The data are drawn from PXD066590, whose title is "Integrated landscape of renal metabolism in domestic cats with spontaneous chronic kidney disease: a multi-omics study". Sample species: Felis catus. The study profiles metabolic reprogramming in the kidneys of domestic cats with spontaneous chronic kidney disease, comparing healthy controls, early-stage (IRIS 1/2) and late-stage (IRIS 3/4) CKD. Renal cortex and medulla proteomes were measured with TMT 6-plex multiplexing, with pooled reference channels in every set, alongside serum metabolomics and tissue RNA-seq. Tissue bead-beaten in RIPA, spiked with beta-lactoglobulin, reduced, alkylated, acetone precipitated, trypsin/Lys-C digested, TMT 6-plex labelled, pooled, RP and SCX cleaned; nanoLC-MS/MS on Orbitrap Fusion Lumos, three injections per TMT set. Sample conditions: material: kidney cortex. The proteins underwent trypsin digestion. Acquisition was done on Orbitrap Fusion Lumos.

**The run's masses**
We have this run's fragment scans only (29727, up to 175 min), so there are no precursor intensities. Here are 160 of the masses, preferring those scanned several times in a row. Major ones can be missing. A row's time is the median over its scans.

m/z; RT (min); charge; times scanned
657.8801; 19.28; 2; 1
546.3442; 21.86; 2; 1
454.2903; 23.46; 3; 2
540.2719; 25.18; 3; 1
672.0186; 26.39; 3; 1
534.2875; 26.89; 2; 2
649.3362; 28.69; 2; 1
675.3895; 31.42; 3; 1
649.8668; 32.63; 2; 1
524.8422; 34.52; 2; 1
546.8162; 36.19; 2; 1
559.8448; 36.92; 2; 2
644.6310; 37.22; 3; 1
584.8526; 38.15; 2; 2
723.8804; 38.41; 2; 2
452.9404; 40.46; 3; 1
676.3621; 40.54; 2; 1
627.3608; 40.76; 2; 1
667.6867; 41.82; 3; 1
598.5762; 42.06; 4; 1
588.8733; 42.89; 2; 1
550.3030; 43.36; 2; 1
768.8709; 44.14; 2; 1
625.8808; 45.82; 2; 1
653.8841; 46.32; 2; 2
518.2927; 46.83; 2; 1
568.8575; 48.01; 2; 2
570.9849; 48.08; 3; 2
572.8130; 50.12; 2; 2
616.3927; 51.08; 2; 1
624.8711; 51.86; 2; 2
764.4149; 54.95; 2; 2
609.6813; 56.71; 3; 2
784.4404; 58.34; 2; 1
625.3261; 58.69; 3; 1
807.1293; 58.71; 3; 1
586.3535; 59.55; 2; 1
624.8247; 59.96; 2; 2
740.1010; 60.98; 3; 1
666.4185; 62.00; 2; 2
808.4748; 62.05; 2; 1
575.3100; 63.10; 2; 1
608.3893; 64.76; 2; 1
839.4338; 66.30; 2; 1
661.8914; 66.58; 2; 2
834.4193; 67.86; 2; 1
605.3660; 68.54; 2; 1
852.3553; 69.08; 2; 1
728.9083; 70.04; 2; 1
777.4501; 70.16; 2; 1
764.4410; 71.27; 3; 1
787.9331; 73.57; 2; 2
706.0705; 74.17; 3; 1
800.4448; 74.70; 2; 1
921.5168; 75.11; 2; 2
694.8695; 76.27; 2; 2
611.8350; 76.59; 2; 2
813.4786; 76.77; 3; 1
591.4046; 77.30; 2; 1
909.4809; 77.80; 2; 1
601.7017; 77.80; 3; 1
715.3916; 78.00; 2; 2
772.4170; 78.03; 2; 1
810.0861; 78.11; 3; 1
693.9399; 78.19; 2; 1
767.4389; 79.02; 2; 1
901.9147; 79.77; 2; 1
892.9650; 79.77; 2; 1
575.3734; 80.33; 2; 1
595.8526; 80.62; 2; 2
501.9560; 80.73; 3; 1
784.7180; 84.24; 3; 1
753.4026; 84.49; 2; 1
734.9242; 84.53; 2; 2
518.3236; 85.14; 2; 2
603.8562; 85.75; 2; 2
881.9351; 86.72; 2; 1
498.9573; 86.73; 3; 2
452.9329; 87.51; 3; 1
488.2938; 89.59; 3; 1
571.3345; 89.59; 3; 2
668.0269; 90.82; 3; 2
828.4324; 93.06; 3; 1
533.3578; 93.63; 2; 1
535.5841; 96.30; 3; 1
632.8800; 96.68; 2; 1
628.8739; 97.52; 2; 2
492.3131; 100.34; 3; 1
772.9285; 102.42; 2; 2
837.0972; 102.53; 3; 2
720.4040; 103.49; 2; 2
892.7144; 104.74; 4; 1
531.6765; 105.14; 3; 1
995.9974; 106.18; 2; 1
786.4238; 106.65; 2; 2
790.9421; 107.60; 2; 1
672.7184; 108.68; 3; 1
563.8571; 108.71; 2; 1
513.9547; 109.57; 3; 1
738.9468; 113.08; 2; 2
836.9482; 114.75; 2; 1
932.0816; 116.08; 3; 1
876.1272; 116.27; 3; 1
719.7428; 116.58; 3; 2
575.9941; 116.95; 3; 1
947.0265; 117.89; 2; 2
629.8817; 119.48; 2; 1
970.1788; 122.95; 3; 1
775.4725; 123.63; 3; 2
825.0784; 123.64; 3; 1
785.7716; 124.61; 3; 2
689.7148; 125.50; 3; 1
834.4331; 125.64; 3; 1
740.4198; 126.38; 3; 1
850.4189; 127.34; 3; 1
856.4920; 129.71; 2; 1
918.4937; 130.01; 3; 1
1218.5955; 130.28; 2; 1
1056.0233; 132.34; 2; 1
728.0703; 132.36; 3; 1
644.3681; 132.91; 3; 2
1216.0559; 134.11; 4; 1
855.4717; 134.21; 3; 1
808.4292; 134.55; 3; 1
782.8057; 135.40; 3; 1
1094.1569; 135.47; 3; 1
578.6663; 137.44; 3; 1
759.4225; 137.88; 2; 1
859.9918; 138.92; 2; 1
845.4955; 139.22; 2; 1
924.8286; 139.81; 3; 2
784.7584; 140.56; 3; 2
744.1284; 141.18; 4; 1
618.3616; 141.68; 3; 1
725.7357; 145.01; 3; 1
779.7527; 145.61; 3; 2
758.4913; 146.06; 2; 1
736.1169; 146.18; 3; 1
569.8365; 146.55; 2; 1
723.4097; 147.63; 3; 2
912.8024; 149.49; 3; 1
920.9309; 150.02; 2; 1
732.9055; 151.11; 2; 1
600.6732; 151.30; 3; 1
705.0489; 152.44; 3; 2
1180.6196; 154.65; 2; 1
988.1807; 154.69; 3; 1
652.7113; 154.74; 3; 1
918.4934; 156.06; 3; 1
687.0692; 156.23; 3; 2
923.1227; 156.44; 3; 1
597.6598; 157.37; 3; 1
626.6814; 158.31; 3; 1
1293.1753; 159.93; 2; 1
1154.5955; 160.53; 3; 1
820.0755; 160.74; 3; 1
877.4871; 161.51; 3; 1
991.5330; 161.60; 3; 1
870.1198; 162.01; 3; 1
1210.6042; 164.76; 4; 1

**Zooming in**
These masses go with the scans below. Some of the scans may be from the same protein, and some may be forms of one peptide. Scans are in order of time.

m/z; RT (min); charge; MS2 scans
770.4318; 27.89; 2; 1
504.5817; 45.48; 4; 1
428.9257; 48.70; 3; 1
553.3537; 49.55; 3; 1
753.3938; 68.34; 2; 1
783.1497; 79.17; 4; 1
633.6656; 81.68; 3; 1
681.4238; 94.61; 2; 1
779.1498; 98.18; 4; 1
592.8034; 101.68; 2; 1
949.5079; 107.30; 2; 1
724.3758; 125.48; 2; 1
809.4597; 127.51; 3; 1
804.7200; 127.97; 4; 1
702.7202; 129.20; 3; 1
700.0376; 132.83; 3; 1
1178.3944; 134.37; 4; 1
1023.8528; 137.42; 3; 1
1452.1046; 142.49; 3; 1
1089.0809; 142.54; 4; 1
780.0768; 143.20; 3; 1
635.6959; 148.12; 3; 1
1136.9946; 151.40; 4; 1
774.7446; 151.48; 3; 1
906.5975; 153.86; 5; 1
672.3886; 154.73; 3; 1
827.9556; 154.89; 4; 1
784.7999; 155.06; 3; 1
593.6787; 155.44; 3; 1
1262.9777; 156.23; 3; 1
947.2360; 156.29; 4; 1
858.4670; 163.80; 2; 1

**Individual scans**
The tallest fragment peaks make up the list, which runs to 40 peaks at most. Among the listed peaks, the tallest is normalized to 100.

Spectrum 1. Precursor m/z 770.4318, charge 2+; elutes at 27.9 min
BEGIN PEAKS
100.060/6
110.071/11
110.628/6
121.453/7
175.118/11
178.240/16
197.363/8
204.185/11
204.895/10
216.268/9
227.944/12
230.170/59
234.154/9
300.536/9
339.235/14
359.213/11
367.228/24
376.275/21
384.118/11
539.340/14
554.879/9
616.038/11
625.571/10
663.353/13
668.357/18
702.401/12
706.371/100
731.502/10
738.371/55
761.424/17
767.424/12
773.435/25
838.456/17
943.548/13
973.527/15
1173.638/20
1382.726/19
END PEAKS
Candidate sequences:
1) [+229.1629]-HTEAVAYYK[+229.1629]	confident, 99%
Marked peaks:
* 376.275 = y1
* 539.340 = y2
* 702.401 = y3
* 773.435 = y4
* 943.548 = y6
* 1173.638 = y8
* 367.228 = b1
* 668.357 = b4
* 767.424 = b5
* 838.456 = b6
* 339.235 = a1
* 761.424 = precursor-H2O++
* 110.071 = immonium H
* 230.170 = intact tag

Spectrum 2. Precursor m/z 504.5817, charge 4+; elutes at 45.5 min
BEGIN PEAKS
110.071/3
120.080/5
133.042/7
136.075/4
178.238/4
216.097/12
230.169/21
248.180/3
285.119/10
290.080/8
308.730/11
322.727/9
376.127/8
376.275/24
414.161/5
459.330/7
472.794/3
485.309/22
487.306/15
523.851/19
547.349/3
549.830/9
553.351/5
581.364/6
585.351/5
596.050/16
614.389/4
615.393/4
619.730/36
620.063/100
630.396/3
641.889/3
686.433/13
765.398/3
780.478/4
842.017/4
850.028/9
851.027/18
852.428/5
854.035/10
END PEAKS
Candidate sequences:
1) [+229.1629]-GK[+229.1629]PLDEALK[+229.1629]K[+229.1629]	confident, 99%
Marked peaks:
* 376.275 = y1
* 459.330 = y4++
* 523.851 = y5++
* 581.364 = y6++
* 686.433 = y8++
* 322.727 = b2++
* 485.309 = b5++
* 549.830 = b6++
* 585.351 = b7++
* 641.889 = b8++
* 547.349 = b9+++
* 230.169 = intact tag

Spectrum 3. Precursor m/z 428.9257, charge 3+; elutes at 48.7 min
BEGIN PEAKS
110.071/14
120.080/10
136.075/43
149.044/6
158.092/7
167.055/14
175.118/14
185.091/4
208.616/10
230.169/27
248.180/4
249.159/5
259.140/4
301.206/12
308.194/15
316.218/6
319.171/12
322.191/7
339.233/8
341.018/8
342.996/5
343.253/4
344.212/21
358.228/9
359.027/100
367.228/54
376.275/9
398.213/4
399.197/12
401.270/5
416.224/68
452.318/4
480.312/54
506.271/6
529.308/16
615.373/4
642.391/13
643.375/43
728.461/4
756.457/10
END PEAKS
Candidate sequences:
1) [+229.1629]-HIYLLPSGR	confident, 99%
Marked peaks:
* 175.118 = y1
* 319.171 = y3
* 416.224 = y4
* 208.616 = y4++
* 529.308 = y5
* 642.391 = y6
* 367.228 = b1
* 480.312 = b2
* 643.375 = b3
* 322.191 = b3++
* 756.457 = b4
* 158.092 = y1-NH3
* 398.213 = y4-H2O
* 399.197 = y4-NH3
* 339.233 = a1
* 452.318 = a2
* 615.373 = a3
* 728.461 = a4
* 185.091 = int. PS
* 110.071 = immonium H
* 136.075 = immonium Y
* 230.169 = intact tag

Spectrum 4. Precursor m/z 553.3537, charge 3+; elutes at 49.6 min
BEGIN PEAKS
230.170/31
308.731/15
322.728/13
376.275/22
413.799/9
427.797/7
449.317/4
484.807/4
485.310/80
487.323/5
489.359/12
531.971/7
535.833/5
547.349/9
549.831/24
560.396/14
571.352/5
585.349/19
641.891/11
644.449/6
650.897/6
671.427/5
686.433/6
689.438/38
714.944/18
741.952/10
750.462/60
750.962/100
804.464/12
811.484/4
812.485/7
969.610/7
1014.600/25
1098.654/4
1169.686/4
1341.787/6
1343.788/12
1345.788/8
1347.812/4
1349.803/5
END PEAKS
Against scan 2, the neutral mass is about 357.26 Da lighter. Recurring here: that scan's b2++, b5++, b6++, b7++, b8++ and y1.
Candidate sequences:
1) [+229.1629]-GK[+229.1629]PLDEALK[+229.1629]	confident, 99%
Marked peaks:
* 376.275 = y1
* 489.359 = y2
* 560.396 = y3
* 689.438 = y4
* 804.464 = y5
* 1014.600 = y7
* 686.433 = y8++
* 644.449 = b2
* 322.728 = b2++
* 427.797 = b4++
* 969.610 = b5
* 485.310 = b5++
* 1098.654 = b6
* 549.831 = b6++
* 1169.686 = b7
* 585.349 = b7++
* 641.891 = b8++
* 671.427 = y4-H2O
* 547.349 = precursor-H2O+++
* 230.170 = intact tag

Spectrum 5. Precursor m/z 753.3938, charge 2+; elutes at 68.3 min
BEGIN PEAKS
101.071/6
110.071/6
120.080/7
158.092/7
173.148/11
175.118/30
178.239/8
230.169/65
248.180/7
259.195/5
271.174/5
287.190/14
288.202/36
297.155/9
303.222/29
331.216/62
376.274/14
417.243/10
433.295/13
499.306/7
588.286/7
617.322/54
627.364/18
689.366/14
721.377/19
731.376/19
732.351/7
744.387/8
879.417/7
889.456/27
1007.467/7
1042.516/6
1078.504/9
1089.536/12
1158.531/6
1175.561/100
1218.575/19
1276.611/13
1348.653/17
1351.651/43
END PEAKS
Candidate sequences:
1) [+229.1629]-TPAQFDAEELR	confident, 99%
Marked peaks:
* 175.118 = y1
* 288.202 = y2
* 417.243 = y3
* 617.322 = y5
* 732.351 = y6
* 879.417 = y7
* 1007.467 = y8
* 1078.504 = y9
* 1175.561 = y10
* 588.286 = y10++
* 331.216 = b1
* 499.306 = b3
* 627.364 = b4
* 889.456 = b6
* 1089.536 = b8
* 1218.575 = b9
* 158.092 = y1-NH3
* 271.174 = y2-NH3
* 1158.531 = y10-NH3
* 303.222 = a1
* 744.387 = precursor-H2O++
* 297.155 = int. PAQ
* 101.071 = immonium Q
* 120.080 = immonium F
* 230.169 = intact tag

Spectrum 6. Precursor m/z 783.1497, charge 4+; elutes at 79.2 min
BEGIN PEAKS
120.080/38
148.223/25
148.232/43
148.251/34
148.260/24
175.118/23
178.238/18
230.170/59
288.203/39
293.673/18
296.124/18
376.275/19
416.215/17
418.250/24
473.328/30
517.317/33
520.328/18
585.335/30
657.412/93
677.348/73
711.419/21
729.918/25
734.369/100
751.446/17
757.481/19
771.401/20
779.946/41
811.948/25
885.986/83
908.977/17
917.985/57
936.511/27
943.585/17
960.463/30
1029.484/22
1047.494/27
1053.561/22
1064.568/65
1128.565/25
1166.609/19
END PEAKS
Candidate sequences:
1) [+229.1629]-STVC[+57.0215]GPESFTPDHK[+229.1629]PLM[+15.9949]GEAPELR	confident, 99%
Marked peaks:
* 175.118 = y1
* 288.203 = y2
* 585.335 = y5
* 771.401 = y7
* 1128.565 = y10
* 811.948 = y12++
* 917.985 = y14++
* 418.250 = b2
* 517.317 = b3
* 677.348 = b4
* 734.369 = b5
* 960.463 = b7
* 1047.494 = b8
* 1064.568 = y10-CH4SO
* 779.946 = y12-CH4SO++
* 885.986 = y14-CH4SO++
* 908.977 = y14-H2O++
* 1029.484 = b8-H2O
* 120.080 = immonium F
* 230.170 = intact tag

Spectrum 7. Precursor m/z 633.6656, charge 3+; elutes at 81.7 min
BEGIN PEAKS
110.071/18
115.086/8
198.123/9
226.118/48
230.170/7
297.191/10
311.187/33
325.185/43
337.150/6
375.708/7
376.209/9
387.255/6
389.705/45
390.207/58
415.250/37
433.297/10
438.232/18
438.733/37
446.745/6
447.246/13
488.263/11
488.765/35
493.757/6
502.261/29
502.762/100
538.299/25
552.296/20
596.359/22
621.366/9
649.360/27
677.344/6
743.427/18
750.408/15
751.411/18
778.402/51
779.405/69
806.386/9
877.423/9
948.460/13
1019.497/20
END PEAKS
Candidate sequences:
1) [+229.1629]-GENFEAAAHFYGK[+229.1629]	probable, 90%
Marked peaks:
* 433.297 = y2
* 596.359 = y3
* 743.427 = y4
* 677.344 = b4
* 806.386 = b5
* 877.423 = b6
* 948.460 = b7
* 1019.497 = b8
* 110.071 = immonium H
* 230.170 = intact tag

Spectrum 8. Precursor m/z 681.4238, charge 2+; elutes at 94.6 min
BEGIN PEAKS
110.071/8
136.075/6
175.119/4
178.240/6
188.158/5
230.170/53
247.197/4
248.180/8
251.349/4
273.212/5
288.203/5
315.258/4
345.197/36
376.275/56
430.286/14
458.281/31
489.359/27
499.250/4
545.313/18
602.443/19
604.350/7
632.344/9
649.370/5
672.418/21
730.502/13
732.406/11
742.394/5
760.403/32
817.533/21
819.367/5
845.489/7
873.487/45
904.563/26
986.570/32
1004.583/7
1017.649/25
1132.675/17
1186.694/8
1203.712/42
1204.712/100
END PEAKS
Candidate sequences:
1) [+229.1629]-DLSSQLLK[+229.1629]	confident, 99%
Marked peaks:
* 376.275 = y1
* 489.359 = y2
* 602.443 = y3
* 730.502 = y4
* 817.533 = y5
* 904.563 = y6
* 1017.649 = y7
* 345.197 = b1
* 458.281 = b2
* 545.313 = b3
* 632.344 = b4
* 760.403 = b5
* 873.487 = b6
* 986.570 = b7
* 742.394 = b5-H2O
* 430.286 = a2
* 604.350 = a4
* 732.406 = a5
* 845.489 = a6
* 672.418 = precursor-H2O++
* 230.170 = intact tag

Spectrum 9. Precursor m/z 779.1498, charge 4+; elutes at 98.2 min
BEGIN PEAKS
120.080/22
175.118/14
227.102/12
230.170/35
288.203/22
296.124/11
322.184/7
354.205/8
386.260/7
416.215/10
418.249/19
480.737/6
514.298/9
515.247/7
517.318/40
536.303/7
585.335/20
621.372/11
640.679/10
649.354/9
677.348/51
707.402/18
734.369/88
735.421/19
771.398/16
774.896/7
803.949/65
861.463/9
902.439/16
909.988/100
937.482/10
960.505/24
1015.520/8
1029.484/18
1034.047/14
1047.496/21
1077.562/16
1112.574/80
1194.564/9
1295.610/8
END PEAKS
Compared with scan 6, the neutral mass is about 16.00 Da lighter. Shared peaks include that scan's b3, b4, b5, b8, y1, y2, y5 and y7. Shifted by that mass, divided by the ion's charge: that scan's y10 to 1112.574, y12++ to 803.949, y14++ to 909.988.
Candidate sequences:
1) [+229.1629]-STVC[+57.0215]GPESFTPDHK[+229.1629]PLMGEAPELR	confident, 99%
Marked peaks:
* 175.118 = y1
* 288.203 = y2
* 514.298 = y4
* 585.335 = y5
* 771.398 = y7
* 902.439 = y8
* 1015.520 = y9
* 1112.574 = y10
* 735.421 = y11++
* 803.949 = y12++
* 536.303 = y12+++
* 861.463 = y13++
* 909.988 = y14++
* 960.505 = y15++
* 640.679 = y15+++
* 1034.047 = y16++
* 1077.562 = y17++
* 418.249 = b2
* 517.318 = b3
* 677.348 = b4
* 734.369 = b5
* 1047.496 = b8
* 1194.564 = b9
* 1295.610 = b10
* 1029.484 = b8-H2O
* 649.354 = a4
* 774.896 = precursor-NH3++++
* 227.102 = int. PE
* 707.402 = int. PDHK[+229.1629]
* 120.080 = immonium F
* 230.170 = intact tag

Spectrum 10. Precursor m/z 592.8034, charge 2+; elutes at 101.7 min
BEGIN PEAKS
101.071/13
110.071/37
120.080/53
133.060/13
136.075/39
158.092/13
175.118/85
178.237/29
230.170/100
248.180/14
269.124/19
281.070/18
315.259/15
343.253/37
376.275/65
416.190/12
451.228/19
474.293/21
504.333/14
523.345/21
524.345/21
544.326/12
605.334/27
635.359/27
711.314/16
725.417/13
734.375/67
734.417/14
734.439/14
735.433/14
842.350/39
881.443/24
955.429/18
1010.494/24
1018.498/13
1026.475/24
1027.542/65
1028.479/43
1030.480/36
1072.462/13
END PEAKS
Candidate sequences:
1) [+229.1629]-IMMEFER	confident, 99%
Marked peaks:
* 175.118 = y1
* 451.228 = y3
* 711.314 = y5
* 842.350 = y6
* 343.253 = b1
* 474.293 = b2
* 605.334 = b3
* 734.375 = b4
* 881.443 = b5
* 1010.494 = b6
* 158.092 = y1-NH3
* 315.259 = a1
* 120.080 = immonium F
* 230.170 = intact tag

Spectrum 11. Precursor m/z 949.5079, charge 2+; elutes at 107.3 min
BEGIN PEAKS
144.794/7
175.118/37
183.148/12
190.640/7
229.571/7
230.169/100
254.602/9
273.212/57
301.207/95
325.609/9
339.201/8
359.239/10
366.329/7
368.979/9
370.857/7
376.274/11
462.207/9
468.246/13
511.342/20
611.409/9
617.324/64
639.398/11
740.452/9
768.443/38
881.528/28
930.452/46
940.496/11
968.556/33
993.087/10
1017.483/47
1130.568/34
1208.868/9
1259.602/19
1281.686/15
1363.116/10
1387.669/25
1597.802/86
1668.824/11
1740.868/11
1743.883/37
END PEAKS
Candidate sequences:
1) [+229.1629]-APLQELSPTDEEALR	confident, 99%
Marked peaks:
* 175.118 = y1
* 359.239 = y3
* 617.324 = y5
* 930.452 = y8
* 1017.483 = y9
* 1130.568 = y10
* 1259.602 = y11
* 1387.669 = y12
* 1597.802 = y14
* 301.207 = b1
* 511.342 = b3
* 639.398 = b4
* 768.443 = b5
* 881.528 = b6
* 968.556 = b7
* 1281.686 = b10
* 273.212 = a1
* 611.409 = a4
* 740.452 = a5
* 940.496 = precursor-H2O++
* 339.201 = int. PLQ
* 468.246 = int. PLQE
* 230.169 = intact tag

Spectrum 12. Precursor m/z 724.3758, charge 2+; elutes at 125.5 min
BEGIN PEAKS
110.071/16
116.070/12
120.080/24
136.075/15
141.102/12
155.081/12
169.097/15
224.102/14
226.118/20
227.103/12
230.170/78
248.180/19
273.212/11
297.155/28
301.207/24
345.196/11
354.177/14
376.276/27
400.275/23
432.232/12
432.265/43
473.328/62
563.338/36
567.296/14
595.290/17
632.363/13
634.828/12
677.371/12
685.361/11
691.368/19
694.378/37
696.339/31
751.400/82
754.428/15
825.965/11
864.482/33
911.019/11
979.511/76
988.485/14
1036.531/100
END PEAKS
Candidate sequences:
1) [+229.1629]-AVYMGLDGPAQP	confident, 99%
Marked peaks:
* 116.070 = y1
* 301.207 = b1
* 400.275 = b2
* 563.338 = b3
* 694.378 = b4
* 751.400 = b5
* 864.482 = b6
* 979.511 = b7
* 1036.531 = b8
* 226.118 = y2-H2O
* 227.103 = y2-NH3
* 297.155 = y3-H2O
* 273.212 = a1
* 141.102 = int. PA-CO
* 155.081 = int. GP
* 169.097 = int. PA
* 354.177 = int. GPAQ
* 136.075 = immonium Y
* 230.170 = intact tag

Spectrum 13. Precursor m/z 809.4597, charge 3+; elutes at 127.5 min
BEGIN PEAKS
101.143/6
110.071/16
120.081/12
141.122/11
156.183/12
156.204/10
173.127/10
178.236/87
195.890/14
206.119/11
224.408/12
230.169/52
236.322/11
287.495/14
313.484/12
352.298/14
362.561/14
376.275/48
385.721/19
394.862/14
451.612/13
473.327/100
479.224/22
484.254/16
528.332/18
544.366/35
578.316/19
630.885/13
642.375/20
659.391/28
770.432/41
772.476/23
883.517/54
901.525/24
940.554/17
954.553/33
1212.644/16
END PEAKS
Candidate sequences:
1) [+229.1629]-GLQNQIANSGLTVELDAPK[+229.1629]	confident, 99%
Marked peaks:
* 376.275 = y1
* 473.327 = y2
* 544.366 = y3
* 659.391 = y4
* 772.476 = y5
* 901.525 = y6
* 528.332 = b3
* 642.375 = b4
* 770.432 = b5
* 883.517 = b6
* 954.553 = b7
* 1212.644 = b10
* 230.169 = intact tag

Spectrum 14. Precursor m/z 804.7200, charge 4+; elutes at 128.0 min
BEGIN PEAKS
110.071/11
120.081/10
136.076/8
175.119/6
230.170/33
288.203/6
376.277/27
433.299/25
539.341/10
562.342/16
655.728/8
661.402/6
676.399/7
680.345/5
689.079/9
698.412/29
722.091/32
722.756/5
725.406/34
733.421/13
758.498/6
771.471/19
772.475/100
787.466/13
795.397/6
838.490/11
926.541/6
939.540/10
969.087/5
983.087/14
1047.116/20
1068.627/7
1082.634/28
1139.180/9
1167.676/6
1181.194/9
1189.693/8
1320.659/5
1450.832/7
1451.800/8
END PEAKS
Candidate sequences:
1) [+229.1629]-TK[+229.1629]PVTGNLRPEEALQALTIYEGK[+229.1629]	probable, 90%
Marked peaks:
* 376.277 = y1
* 433.299 = y2
* 562.342 = y3
* 725.406 = y4
* 838.490 = y5
* 939.540 = y6
* 926.541 = b13++
* 983.087 = b14++
* 655.728 = b14+++
* 1047.116 = b15++
* 698.412 = b15+++
* 1082.634 = b16++
* 722.091 = b16+++
* 1139.180 = b17++
* 1189.693 = b18++
* 1181.194 = b18-NH3++
* 136.076 = immonium Y
* 230.170 = intact tag

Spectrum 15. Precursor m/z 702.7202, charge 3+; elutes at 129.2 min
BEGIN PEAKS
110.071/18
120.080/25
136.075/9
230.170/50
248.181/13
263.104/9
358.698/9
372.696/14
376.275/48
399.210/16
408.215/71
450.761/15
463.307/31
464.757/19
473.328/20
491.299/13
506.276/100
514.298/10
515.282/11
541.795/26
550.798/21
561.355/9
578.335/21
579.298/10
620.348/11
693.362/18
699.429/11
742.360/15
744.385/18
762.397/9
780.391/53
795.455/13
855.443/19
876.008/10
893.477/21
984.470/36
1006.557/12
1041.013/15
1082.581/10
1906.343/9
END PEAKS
Candidate sequences:
1) [+229.1629]-FHTEALTALLSDDSK[+229.1629]	confident, 99%
Marked peaks:
* 376.275 = y1
* 463.307 = y2
* 578.335 = y3
* 693.362 = y4
* 780.391 = y5
* 893.477 = y6
* 1006.557 = y7
* 514.298 = b2
* 744.385 = b4
* 372.696 = b4++
* 408.215 = b5++
* 464.757 = b6++
* 515.282 = b7++
* 550.798 = b8++
* 399.210 = b5-H2O++
* 506.276 = b7-H2O++
* 1082.581 = b8-H2O
* 541.795 = b8-H2O++
* 110.071 = immonium H
* 120.080 = immonium F
* 230.170 = intact tag

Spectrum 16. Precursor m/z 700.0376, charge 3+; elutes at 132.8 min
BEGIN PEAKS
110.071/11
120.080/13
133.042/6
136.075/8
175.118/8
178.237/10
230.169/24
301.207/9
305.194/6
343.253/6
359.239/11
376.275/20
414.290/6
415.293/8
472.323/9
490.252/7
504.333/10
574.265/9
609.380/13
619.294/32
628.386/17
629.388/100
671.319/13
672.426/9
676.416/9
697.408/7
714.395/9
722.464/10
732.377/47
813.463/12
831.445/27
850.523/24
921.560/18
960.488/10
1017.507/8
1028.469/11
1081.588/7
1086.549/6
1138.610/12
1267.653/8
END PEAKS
Candidate sequences:
1) [+229.1629]-MEEIVEGC[+57.0215]AGALHILAR	confident, 99%
Marked peaks:
* 175.118 = y1
* 359.239 = y3
* 472.323 = y4
* 609.380 = y5
* 305.194 = y5++
* 722.464 = y6
* 850.523 = y8
* 921.560 = y9
* 1081.588 = y10
* 1138.610 = y11
* 1267.653 = y12
* 490.252 = b2
* 619.294 = b3
* 732.377 = b4
* 831.445 = b5
* 960.488 = b6
* 1017.507 = b7
* 110.071 = immonium H
* 133.042 = immonium C(cam)
* 230.169 = intact tag

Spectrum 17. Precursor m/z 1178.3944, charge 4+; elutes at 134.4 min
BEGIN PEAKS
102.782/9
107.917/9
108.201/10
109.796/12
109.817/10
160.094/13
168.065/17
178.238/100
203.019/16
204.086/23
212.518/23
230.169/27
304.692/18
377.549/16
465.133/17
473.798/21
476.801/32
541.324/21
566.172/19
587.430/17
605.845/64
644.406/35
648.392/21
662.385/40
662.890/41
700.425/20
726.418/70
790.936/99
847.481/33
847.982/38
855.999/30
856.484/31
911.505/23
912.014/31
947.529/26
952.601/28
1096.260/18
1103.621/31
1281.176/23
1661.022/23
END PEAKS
Candidate sequences:
1) [+229.1629]-K[+229.1629]LHDEEIQELQAQIQDQHVQIDVDVSK[+229.1629]PDLTAALR	probable, 90%
Marked peaks:
* 644.406 = y6
* 856.484 = y8
* 700.425 = y11++
* 1103.621 = y18++
* 587.430 = b1
* 952.601 = b4
* 476.801 = b4++
* 541.324 = b5++
* 605.845 = b6++
* 662.385 = b7++
* 726.418 = b8++
* 790.936 = b9++
* 847.481 = b10++
* 911.505 = b11++
* 230.169 = intact tag
* 662.890 = b7++ M+1
* 847.982 = b10++ M+1
* 912.014 = b11++ M+1

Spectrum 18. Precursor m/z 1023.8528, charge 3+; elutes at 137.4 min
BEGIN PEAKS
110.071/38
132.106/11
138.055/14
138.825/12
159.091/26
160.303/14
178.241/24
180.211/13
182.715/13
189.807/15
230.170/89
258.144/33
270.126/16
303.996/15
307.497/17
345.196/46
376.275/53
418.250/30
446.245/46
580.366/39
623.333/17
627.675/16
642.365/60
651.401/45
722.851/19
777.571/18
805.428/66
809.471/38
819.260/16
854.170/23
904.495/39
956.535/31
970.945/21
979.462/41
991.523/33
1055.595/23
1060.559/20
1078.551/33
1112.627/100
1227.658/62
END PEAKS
Candidate sequences:
1) [+229.1629]-DTPVYVSSPTWENHN[+0.9840]GVFSAAGFK[+229.1629]	probable, 90%
Marked peaks:
* 376.275 = y1
* 580.366 = y3
* 651.401 = y4
* 809.471 = y6
* 956.535 = y7
* 1055.595 = y8
* 1112.627 = y9
* 1227.658 = y10
* 345.196 = b1
* 446.245 = b2
* 642.365 = b4
* 805.428 = b5
* 904.495 = b6
* 991.523 = b7
* 1078.551 = b8
* 979.462 = b15++
* 1060.559 = b8-H2O
* 970.945 = b15-NH3++
* 418.250 = a2
* 110.071 = immonium H
* 159.091 = immonium W
* 230.170 = intact tag

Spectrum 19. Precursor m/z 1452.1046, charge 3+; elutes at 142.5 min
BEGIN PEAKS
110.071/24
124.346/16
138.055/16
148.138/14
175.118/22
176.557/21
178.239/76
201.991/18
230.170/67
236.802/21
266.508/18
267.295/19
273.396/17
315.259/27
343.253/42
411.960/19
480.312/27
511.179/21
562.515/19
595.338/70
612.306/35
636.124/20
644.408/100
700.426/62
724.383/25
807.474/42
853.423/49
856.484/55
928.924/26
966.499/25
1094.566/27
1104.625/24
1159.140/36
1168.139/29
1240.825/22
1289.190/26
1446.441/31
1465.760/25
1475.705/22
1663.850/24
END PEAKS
Candidate sequences:
1) [+229.1629]-LHDEEIQELQAQIQDQHVQIDVDVSK[+229.1629]PDLTAALR as its M+1 isotope	possible, 40%
2) [+229.1629]-LHDEEIQELQAQIQDQHVQ[+0.9840]IDVDVSK[+229.1629]PDLTAALR	unlikely, 20%
3) [+229.1629]-LHDEEIQELQAQIQDQ[+0.9840]HVQIDVDVSK[+229.1629]PDLTAALR	unlikely, 20%
Marked peaks for the first candidate:
* 175.118 = y1
* 644.408 = y6
* 856.484 = y8
* 700.426 = y11++
* 807.474 = y13++
* 1289.190 = y21++
* 343.253 = b1
* 480.312 = b2
* 595.338 = b3
* 724.383 = b4
* 853.423 = b5
* 966.499 = b6
* 1094.566 = b7
* 612.306 = b8++
* 1663.850 = b12
* 1159.140 = y19-NH3++
* 315.259 = a1
* 511.179 = int. HDEE
* 110.071 = immonium H
* 230.170 = intact tag

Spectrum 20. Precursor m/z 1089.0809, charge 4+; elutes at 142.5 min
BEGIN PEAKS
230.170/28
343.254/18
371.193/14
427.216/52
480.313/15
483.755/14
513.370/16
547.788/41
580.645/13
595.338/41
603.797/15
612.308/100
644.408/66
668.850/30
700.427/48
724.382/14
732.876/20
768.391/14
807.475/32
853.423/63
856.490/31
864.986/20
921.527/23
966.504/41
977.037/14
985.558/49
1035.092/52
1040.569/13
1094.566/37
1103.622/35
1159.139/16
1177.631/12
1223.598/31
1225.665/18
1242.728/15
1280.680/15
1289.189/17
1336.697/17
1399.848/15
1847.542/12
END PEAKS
Compared with scan 17, the neutral mass is about 357.25 Da lighter. Shared peaks include that scan's y6, y8, y11++ and y18++. Moved by the same mass, divided by the ion's charge: that scan's b4 to 595.338 (b3 here), b6++ to 427.216 (b5++ here), b7++ to 483.755 (b6++ here), b8++ to 547.788 (b7++ here), b9++ to 612.308 (b8++ here).
Candidate sequences:
1) [+229.1629]-LHDEEIQELQAQIQDQHVQIDVDVSK[+229.1629]PDLTAALR	confident, 99%
Marked peaks:
* 644.408 = y6
* 856.490 = y8
* 1399.848 = y11
* 700.427 = y11++
* 807.475 = y13++
* 864.986 = y14++
* 921.527 = y15++
* 985.558 = y16++
* 1035.092 = y17++
* 1103.622 = y18++
* 1289.189 = y21++
* 343.254 = b1
* 480.313 = b2
* 595.338 = b3
* 724.382 = b4
* 853.423 = b5
* 427.216 = b5++
* 966.504 = b6
* 483.755 = b6++
* 1094.566 = b7
* 547.788 = b7++
* 1223.598 = b8
* 612.308 = b8++
* 1336.697 = b9
* 668.850 = b9++
* 732.876 = b10++
* 768.391 = b11++
* 977.037 = y16-NH3++
* 1159.139 = y19-NH3++
* 1280.680 = y21-NH3++
* 603.797 = b8-NH3++
* 371.193 = int. EIQ
* 230.170 = intact tag

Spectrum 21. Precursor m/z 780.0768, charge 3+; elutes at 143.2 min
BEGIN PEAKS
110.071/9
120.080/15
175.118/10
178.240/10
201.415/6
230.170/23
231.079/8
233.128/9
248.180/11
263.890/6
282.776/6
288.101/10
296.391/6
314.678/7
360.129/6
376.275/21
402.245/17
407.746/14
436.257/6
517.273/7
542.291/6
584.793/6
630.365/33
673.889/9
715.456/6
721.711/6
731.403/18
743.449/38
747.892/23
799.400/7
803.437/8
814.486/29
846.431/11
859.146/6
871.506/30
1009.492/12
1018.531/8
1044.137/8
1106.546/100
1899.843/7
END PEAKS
Candidate sequences:
1) [+229.1629]-ALSEIAGM[+15.9949]TLPYDTLDQVR	confident, 99%
Marked peaks:
* 175.118 = y1
* 402.245 = y3
* 517.273 = y4
* 731.403 = y6
* 846.431 = y7
* 1009.492 = y8
* 1106.546 = y9
* 630.365 = b4
* 743.449 = b5
* 814.486 = b6
* 871.506 = b7
* 715.456 = a5
* 230.170 = intact tag

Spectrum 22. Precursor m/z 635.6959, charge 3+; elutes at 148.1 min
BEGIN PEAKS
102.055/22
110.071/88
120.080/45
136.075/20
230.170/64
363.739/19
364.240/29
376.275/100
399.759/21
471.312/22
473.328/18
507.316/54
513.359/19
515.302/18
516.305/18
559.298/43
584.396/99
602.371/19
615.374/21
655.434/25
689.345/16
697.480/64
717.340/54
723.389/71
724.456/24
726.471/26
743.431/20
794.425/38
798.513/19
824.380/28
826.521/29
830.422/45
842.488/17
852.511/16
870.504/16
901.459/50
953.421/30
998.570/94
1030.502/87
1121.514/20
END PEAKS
Candidate sequences:
1) [+229.1629]-ALGLLEN[+0.9840]GLASEMK[+229.1629]	confident, 98%
Marked peaks:
* 376.275 = y1
* 507.316 = y2
* 723.389 = y4
* 794.425 = y5
* 471.312 = b3
* 584.396 = b4
* 697.480 = b5
* 826.521 = b6
* 998.570 = b8
* 102.055 = immonium E
* 230.170 = intact tag

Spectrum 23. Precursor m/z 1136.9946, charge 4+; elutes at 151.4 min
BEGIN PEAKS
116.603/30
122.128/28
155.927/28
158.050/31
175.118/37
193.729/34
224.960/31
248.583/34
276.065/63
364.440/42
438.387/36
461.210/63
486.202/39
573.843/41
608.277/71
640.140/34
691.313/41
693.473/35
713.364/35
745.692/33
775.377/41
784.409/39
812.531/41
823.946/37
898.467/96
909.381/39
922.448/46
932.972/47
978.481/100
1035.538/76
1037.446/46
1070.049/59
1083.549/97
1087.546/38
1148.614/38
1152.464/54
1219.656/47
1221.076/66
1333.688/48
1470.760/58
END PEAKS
Candidate sequences:
1) [+229.1629]-EGVMEFLLANHPLDC[+57.0215]PIC[+57.0215]DQGGEC[+57.0215]DLQDQSM[+15.9949]MFGNDR as its M+1 isotope	possible, 45%
2) [+229.1629]-EGVMEFLLANHPLDC[+57.0215]PIC[+57.0215]DQGGEC[+57.0215]DLQDQSMM[+15.9949]FGNDR as its M+1 isotope	possible, 40%
Marked peaks for the first candidate:
* 175.118 = y1
* 461.210 = y4
* 608.277 = y5
* 775.377 = b5
* 922.448 = b6
* 1035.538 = b7
* 1148.614 = b8
* 1219.656 = b9
* 1333.688 = b10
* 1470.760 = b11
* 784.409 = b12++
* 898.467 = b14++
* 978.481 = b15++
* 1083.549 = b17++
* 1221.076 = b19++
* 909.381 = y8-CH4SO
* 1037.446 = y9-CH4SO
* 1152.464 = y10-CH4SO
* 276.065 = int. DC[+57.0215]
* 486.202 = int. PLDC[+57.0215]

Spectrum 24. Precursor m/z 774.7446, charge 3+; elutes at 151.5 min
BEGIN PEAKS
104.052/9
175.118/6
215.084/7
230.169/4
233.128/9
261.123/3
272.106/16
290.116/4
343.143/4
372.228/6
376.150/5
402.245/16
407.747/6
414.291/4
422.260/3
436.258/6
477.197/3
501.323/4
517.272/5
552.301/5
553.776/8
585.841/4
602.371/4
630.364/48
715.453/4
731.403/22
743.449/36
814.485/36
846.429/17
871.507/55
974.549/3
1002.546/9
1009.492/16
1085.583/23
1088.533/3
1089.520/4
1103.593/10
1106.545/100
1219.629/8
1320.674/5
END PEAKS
Relative to scan 21, this peptide measures about 16.00 Da lighter. The peaks in common include scan 21's b7, y1, y3, y4, y6, y7, y8 and y9.
Candidate sequences:
1) [+229.1629]-ALSEIAGMTLPYDTLDQVR	probable, 95%
Marked peaks:
* 175.118 = y1
* 402.245 = y3
* 517.272 = y4
* 731.403 = y6
* 846.429 = y7
* 1009.492 = y8
* 1106.545 = y9
* 553.776 = y9++
* 1219.629 = y10
* 1320.674 = y11
* 414.291 = b2
* 501.323 = b3
* 630.364 = b4
* 743.449 = b5
* 814.485 = b6
* 871.507 = b7
* 1002.546 = b8
* 1103.593 = b9
* 1088.533 = y9-H2O
* 1089.520 = y9-NH3
* 1085.583 = b9-H2O
* 602.371 = a4
* 715.453 = a5
* 974.549 = a8
* 233.128 = int. PY-CO
* 261.123 = int. PY
* 272.106 = int. GMT-H2O
* 290.116 = int. GMT
* 376.150 = int. PYD
* 477.197 = int. PYDT
* 104.052 = immonium M
* 230.169 = intact tag

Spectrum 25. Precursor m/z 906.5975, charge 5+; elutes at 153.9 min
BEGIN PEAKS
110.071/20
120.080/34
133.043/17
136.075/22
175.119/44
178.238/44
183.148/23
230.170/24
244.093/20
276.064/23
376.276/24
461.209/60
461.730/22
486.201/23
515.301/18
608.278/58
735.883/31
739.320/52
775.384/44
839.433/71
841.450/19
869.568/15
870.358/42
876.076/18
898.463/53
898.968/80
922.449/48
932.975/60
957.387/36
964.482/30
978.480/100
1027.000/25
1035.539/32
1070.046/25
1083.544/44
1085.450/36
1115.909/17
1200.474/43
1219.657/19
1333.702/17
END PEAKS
Candidate sequences:
1) [+229.1629]-EGVMEFLLANHPLDC[+57.0215]PIC[+57.0215]DQGGEC[+57.0215]DLQDQSMMFGNDR as its M+1 isotope	probable, 95%
Marked peaks:
* 175.119 = y1
* 461.209 = y4
* 608.278 = y5
* 739.320 = y6
* 870.358 = y7
* 957.387 = y8
* 1085.450 = y9
* 1200.474 = y10
* 515.301 = b3
* 775.384 = b5
* 922.449 = b6
* 1035.539 = b7
* 1219.657 = b9
* 1333.702 = b10
* 735.883 = b11++
* 898.463 = b14++
* 978.480 = b15++
* 1027.000 = b16++
* 1083.544 = b17++
* 244.093 = int. DQ
* 276.064 = int. DC[+57.0215]
* 486.201 = int. PLDC[+57.0215]
* 110.071 = immonium H
* 120.080 = immonium F
* 133.043 = immonium C(cam)
* 230.170 = intact tag
* 898.968 = b14++ M+1

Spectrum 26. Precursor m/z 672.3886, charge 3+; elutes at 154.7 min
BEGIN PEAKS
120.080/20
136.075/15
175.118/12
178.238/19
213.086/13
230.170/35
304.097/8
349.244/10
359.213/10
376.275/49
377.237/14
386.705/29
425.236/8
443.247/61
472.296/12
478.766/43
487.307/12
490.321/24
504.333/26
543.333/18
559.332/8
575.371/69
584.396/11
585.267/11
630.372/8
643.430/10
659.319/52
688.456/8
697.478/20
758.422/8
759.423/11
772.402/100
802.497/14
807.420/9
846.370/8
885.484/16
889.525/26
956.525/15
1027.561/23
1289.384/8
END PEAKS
Candidate sequences:
1) [+229.1629]-N[+0.9840]DGAAILAAVSNIAQK[+229.1629]	probable, 90%
Marked peaks:
* 376.275 = y1
* 504.333 = y2
* 575.371 = y3
* 688.456 = y4
* 802.497 = y5
* 889.525 = y6
* 659.319 = b5
* 772.402 = b6
* 885.484 = b7
* 956.525 = b8
* 1027.561 = b9
* 487.307 = y2-NH3
* 230.170 = intact tag

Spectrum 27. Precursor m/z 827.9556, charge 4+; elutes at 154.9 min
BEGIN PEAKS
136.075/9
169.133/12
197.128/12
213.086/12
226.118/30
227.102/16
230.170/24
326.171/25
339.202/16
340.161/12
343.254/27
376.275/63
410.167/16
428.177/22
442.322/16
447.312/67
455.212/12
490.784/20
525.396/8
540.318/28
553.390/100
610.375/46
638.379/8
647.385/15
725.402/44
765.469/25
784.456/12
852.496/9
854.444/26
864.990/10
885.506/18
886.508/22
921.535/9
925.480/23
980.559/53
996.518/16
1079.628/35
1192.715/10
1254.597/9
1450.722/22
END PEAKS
Candidate sequences:
1) [+229.1629]-LPIPDSQVITINPQLPVEEAAEDYAK[+229.1629]	confident, 99%
Marked peaks:
* 376.275 = y1
* 447.312 = y2
* 610.375 = y3
* 725.402 = y4
* 854.444 = y5
* 925.480 = y6
* 996.518 = y7
* 1254.597 = y9
* 1450.722 = y11
* 343.254 = b1
* 553.390 = b3
* 765.469 = b5
* 852.496 = b6
* 980.559 = b7
* 1079.628 = b8
* 1192.715 = b9
* 525.396 = a3
* 169.133 = int. PV-CO
* 197.128 = int. PV
* 213.086 = int. PD
* 226.118 = int. PQ
* 326.171 = int. IPD
* 339.202 = int. PQL
* 340.161 = int. NPQ
* 428.177 = int. PDSQ
* 455.212 = int. PVEE
* 136.075 = immonium Y
* 230.170 = intact tag

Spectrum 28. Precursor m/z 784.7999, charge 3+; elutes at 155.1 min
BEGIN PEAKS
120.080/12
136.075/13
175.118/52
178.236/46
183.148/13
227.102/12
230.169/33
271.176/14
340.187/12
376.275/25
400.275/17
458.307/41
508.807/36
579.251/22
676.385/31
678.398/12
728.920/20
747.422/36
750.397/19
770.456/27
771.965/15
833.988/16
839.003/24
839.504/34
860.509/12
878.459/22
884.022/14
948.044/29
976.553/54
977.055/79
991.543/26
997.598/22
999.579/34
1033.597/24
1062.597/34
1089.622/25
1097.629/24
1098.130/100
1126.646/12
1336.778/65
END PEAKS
Candidate sequences:
1) [+229.1629]-GIFEALRPLETLPVEGLIR	confident, 99%
Marked peaks:
* 175.118 = y1
* 458.307 = y4
* 997.598 = y9
* 1126.646 = y10
* 1336.778 = y12
* 839.003 = y15++
* 977.055 = y17++
* 1033.597 = y18++
* 400.275 = b2
* 676.385 = b4
* 747.422 = b5
* 860.509 = b6
* 508.807 = b7++
* 678.398 = b10++
* 728.920 = b11++
* 833.988 = b13++
* 948.044 = b15++
* 976.553 = b16++
* 271.176 = y2-NH3
* 999.579 = b7-NH3
* 340.187 = int. PLE
* 120.080 = immonium F
* 230.169 = intact tag
* 839.504 = y15++ M+1

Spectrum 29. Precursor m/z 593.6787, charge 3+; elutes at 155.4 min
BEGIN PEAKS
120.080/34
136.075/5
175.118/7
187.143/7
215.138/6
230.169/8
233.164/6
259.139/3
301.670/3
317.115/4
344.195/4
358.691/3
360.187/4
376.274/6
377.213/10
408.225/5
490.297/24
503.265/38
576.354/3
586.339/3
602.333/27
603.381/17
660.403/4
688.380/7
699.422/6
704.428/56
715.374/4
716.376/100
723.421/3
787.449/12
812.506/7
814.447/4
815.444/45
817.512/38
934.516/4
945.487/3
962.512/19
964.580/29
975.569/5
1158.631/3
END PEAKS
Candidate sequences:
1) [+229.1629]-GTDVNVFITILTTR	confident, 99%
Marked peaks:
* 175.118 = y1
* 377.213 = y3
* 490.297 = y4
* 603.381 = y5
* 704.428 = y6
* 817.512 = y7
* 964.580 = y8
* 503.265 = b3
* 602.333 = b4
* 716.376 = b5
* 815.444 = b6
* 962.512 = b7
* 259.139 = y2-NH3
* 360.187 = y3-NH3
* 945.487 = b7-NH3
* 1158.631 = b9-H2O
* 688.380 = a5
* 787.449 = a6
* 934.516 = a7
* 187.143 = int. IT-CO
* 215.138 = int. IT
* 120.080 = immonium F
* 230.169 = intact tag

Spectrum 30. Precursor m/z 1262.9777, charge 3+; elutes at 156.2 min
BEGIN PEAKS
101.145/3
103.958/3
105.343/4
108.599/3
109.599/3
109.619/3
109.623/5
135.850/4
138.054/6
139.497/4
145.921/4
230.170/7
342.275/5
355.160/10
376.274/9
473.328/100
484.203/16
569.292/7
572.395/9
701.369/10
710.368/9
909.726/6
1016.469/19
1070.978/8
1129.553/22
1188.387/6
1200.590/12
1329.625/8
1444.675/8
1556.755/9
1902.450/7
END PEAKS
Candidate sequences:
1) [+229.1629]-GEAVDEGEIAENLPEQEILIQSVC[+57.0215]ETMVPK[+229.1629] as its M+1 isotope	probable, 85%
Marked peaks:
* 376.274 = y1
* 473.328 = y2
* 572.395 = y3
* 701.369 = b5
* 1016.469 = b8
* 1129.553 = b9
* 1200.590 = b10
* 1329.625 = b11
* 1556.755 = b13
* 355.160 = int. PEQ
* 484.203 = int. PEQE
* 710.368 = int. PEQEIL
* 230.170 = intact tag

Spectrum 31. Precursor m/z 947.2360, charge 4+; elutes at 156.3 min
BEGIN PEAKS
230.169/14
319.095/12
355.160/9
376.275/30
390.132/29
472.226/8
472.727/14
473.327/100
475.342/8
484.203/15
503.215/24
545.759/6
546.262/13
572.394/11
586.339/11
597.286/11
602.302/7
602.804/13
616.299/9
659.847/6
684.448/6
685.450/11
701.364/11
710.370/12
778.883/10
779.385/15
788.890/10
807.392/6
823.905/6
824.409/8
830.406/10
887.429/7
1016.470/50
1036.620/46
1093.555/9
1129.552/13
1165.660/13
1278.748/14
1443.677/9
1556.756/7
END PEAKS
Candidate sequences:
1) [+229.1629]-GEAVDEGEIAENLPEQEILIQSVC[+57.0215]ETMVPK[+229.1629]	probable, 90%
Marked peaks:
* 376.275 = y1
* 473.327 = y2
* 572.394 = y3
* 1093.555 = y7
* 586.339 = b4
* 701.364 = b5
* 830.406 = b6
* 887.429 = b7
* 1016.470 = b8
* 1129.552 = b9
* 1443.677 = b12
* 1556.756 = b13
* 355.160 = int. PEQ
* 484.203 = int. PEQE
* 597.286 = int. PEQEI
* 710.370 = int. PEQEIL
* 230.169 = intact tag

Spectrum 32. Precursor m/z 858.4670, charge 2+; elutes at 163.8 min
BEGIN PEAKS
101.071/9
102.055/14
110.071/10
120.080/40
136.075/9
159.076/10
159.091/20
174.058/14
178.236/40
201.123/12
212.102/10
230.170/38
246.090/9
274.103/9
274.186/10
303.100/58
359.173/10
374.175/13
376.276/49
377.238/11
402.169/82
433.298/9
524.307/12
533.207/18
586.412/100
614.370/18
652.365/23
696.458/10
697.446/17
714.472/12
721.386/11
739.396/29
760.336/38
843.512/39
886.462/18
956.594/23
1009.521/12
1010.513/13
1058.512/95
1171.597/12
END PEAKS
Candidate sequences:
1) [+42.0106]-MEVMNLIEQPIK[+229.1629]	confident, 99%
Marked peaks:
* 376.276 = y1
* 586.412 = y3
* 714.472 = y4
* 843.512 = y5
* 956.594 = y6
* 174.058 = b1
* 303.100 = b2
* 402.169 = b3
* 533.207 = b4
* 760.336 = b6
* 696.458 = y4-H2O
* 697.446 = y4-NH3
* 374.175 = a3
* 246.090 = int. MN
* 359.173 = int. MNL
* 101.071 = immonium Q
* 102.055 = immonium E
* 230.170 = intact tag

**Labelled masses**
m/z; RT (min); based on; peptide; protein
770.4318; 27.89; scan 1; [+229.1629]-HTEAVAYYK[+229.1629]; SGTA
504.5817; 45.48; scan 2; [+229.1629]-GK[+229.1629]PLDEALK[+229.1629]K[+229.1629]; ANXA1
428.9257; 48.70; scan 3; [+229.1629]-HIYLLPSGR; GOT1
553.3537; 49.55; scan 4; [+229.1629]-GK[+229.1629]PLDEALK[+229.1629]; ANXA1
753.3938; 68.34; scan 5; [+229.1629]-TPAQFDAEELR; ANXA1
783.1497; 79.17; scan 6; [+229.1629]-STVC[+57.0215]GPESFTPDHK[+229.1629]PLM[+15.9949]GEAPELR; SARDH
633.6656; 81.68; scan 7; [+229.1629]-GENFEAAAHFYGK[+229.1629]; SGTA
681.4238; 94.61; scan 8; [+229.1629]-DLSSQLLK[+229.1629]; DYNC1H1
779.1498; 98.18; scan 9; [+229.1629]-STVC[+57.0215]GPESFTPDHK[+229.1629]PLMGEAPELR; SARDH
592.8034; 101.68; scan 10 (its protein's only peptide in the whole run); [+229.1629]-IMMEFER; UBE2M (rests on one peptide)
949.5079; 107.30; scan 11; [+229.1629]-APLQELSPTDEEALR; HOGA1
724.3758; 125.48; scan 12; [+229.1629]-AVYMGLDGPAQP; COMT
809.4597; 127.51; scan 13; [+229.1629]-GLQNQIANSGLTVELDAPK[+229.1629]; KRT18
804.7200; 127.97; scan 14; [+229.1629]-TK[+229.1629]PVTGNLRPEEALQALTIYEGK[+229.1629]; DYNC1H1
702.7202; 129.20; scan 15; [+229.1629]-FHTEALTALLSDDSK[+229.1629]; ETF1
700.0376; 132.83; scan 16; [+229.1629]-MEEIVEGC[+57.0215]AGALHILAR; JUP
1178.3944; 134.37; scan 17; [+229.1629]-K[+229.1629]LHDEEIQELQAQIQDQHVQIDVDVSK[+229.1629]PDLTAALR; VIM
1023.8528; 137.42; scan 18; [+229.1629]-DTPVYVSSPTWENHN[+0.9840]GVFSAAGFK[+229.1629]; GOT1
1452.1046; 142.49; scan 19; [+229.1629]-LHDEEIQELQAQIQDQHVQIDVDVSK[+229.1629]PDLTAALR as its M+1 isotope (only a guess); VIM, if the peptide is right
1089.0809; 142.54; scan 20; [+229.1629]-LHDEEIQELQAQIQDQHVQIDVDVSK[+229.1629]PDLTAALR; VIM
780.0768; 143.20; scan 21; [+229.1629]-ALSEIAGM[+15.9949]TLPYDTLDQVR; NDUFS1
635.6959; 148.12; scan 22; [+229.1629]-ALGLLEN[+0.9840]GLASEMK[+229.1629]; BSND
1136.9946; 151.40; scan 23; [+229.1629]-EGVMEFLLANHPLDC[+57.0215]PIC[+57.0215]DQGGEC[+57.0215]DLQDQSM[+15.9949]MFGNDR as its M+1 isotope (site uncertain); NDUFS1
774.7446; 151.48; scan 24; [+229.1629]-ALSEIAGMTLPYDTLDQVR; NDUFS1
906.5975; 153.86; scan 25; [+229.1629]-EGVMEFLLANHPLDC[+57.0215]PIC[+57.0215]DQGGEC[+57.0215]DLQDQSMMFGNDR as its M+1 isotope; NDUFS1
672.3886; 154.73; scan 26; [+229.1629]-N[+0.9840]DGAAILAAVSNIAQK[+229.1629]; NDUFS1
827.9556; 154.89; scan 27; [+229.1629]-LPIPDSQVITINPQLPVEEAAEDYAK[+229.1629]; PGLS
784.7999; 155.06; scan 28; [+229.1629]-GIFEALRPLETLPVEGLIR; DYNC1H1
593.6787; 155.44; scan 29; [+229.1629]-GTDVNVFITILTTR; ANXA1
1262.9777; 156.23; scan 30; [+229.1629]-GEAVDEGEIAENLPEQEILIQSVC[+57.0215]ETMVPK[+229.1629] as its M+1 isotope; DYNC1H1
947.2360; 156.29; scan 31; [+229.1629]-GEAVDEGEIAENLPEQEILIQSVC[+57.0215]ETMVPK[+229.1629]; DYNC1H1
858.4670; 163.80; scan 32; [+42.0106]-MEVMNLIEQPIK[+229.1629]; JUP

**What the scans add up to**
- Scans 1 and 7: 2 peptides of Small glutamine-rich tetratricopeptide repeat-containing protein alpha (SGTA, M3WN94). These scans cover residues 125-137 and 196-204 of its 334 residues.
- Scans 2, 4, 5 and 29: 4 peptides of Annexin (ANXA1, A0ABI7YAP7). These scans cover residues 108-117, 133-143 and 234-247 of its 364 residues.
- Scans 3 and 18: 2 peptides of Aspartate aminotransferase (GOT1, A0ABI7YEG4). These scans cover residues 131-154 and 379-387 of its 413 residues.
- Scans 8, 14, 28, 30 and 31: 4 peptides of AAA+ ATPase domain-containing protein (DYNC1H1, A0ABI7XU61). These scans cover residues 387-394, 1264-1286, 2119-2148 and 2805-2823 of its 4447 residues.
- Scans 16 and 32: 2 peptides of Junction plakoglobin (JUP, A0ABI8A071). These scans cover residues 49-60 and 603-619 of its 792 residues.
- Scans 17 and 20: 2 peptides of Vimentin (VIM, A0ABI7YXG4). These scans cover residues 236-270 of its 466 residues. Scan 19 may belong here too.
- Scans 21, 23, 24, 25 and 26: 3 peptides of NADH-ubiquinone oxidoreductase 75 kDa subunit, mitochondrial (NDUFS1, A0ABI7ZB33). These scans cover residues 78-114, 448-463 and 589-607 of its 691 residues.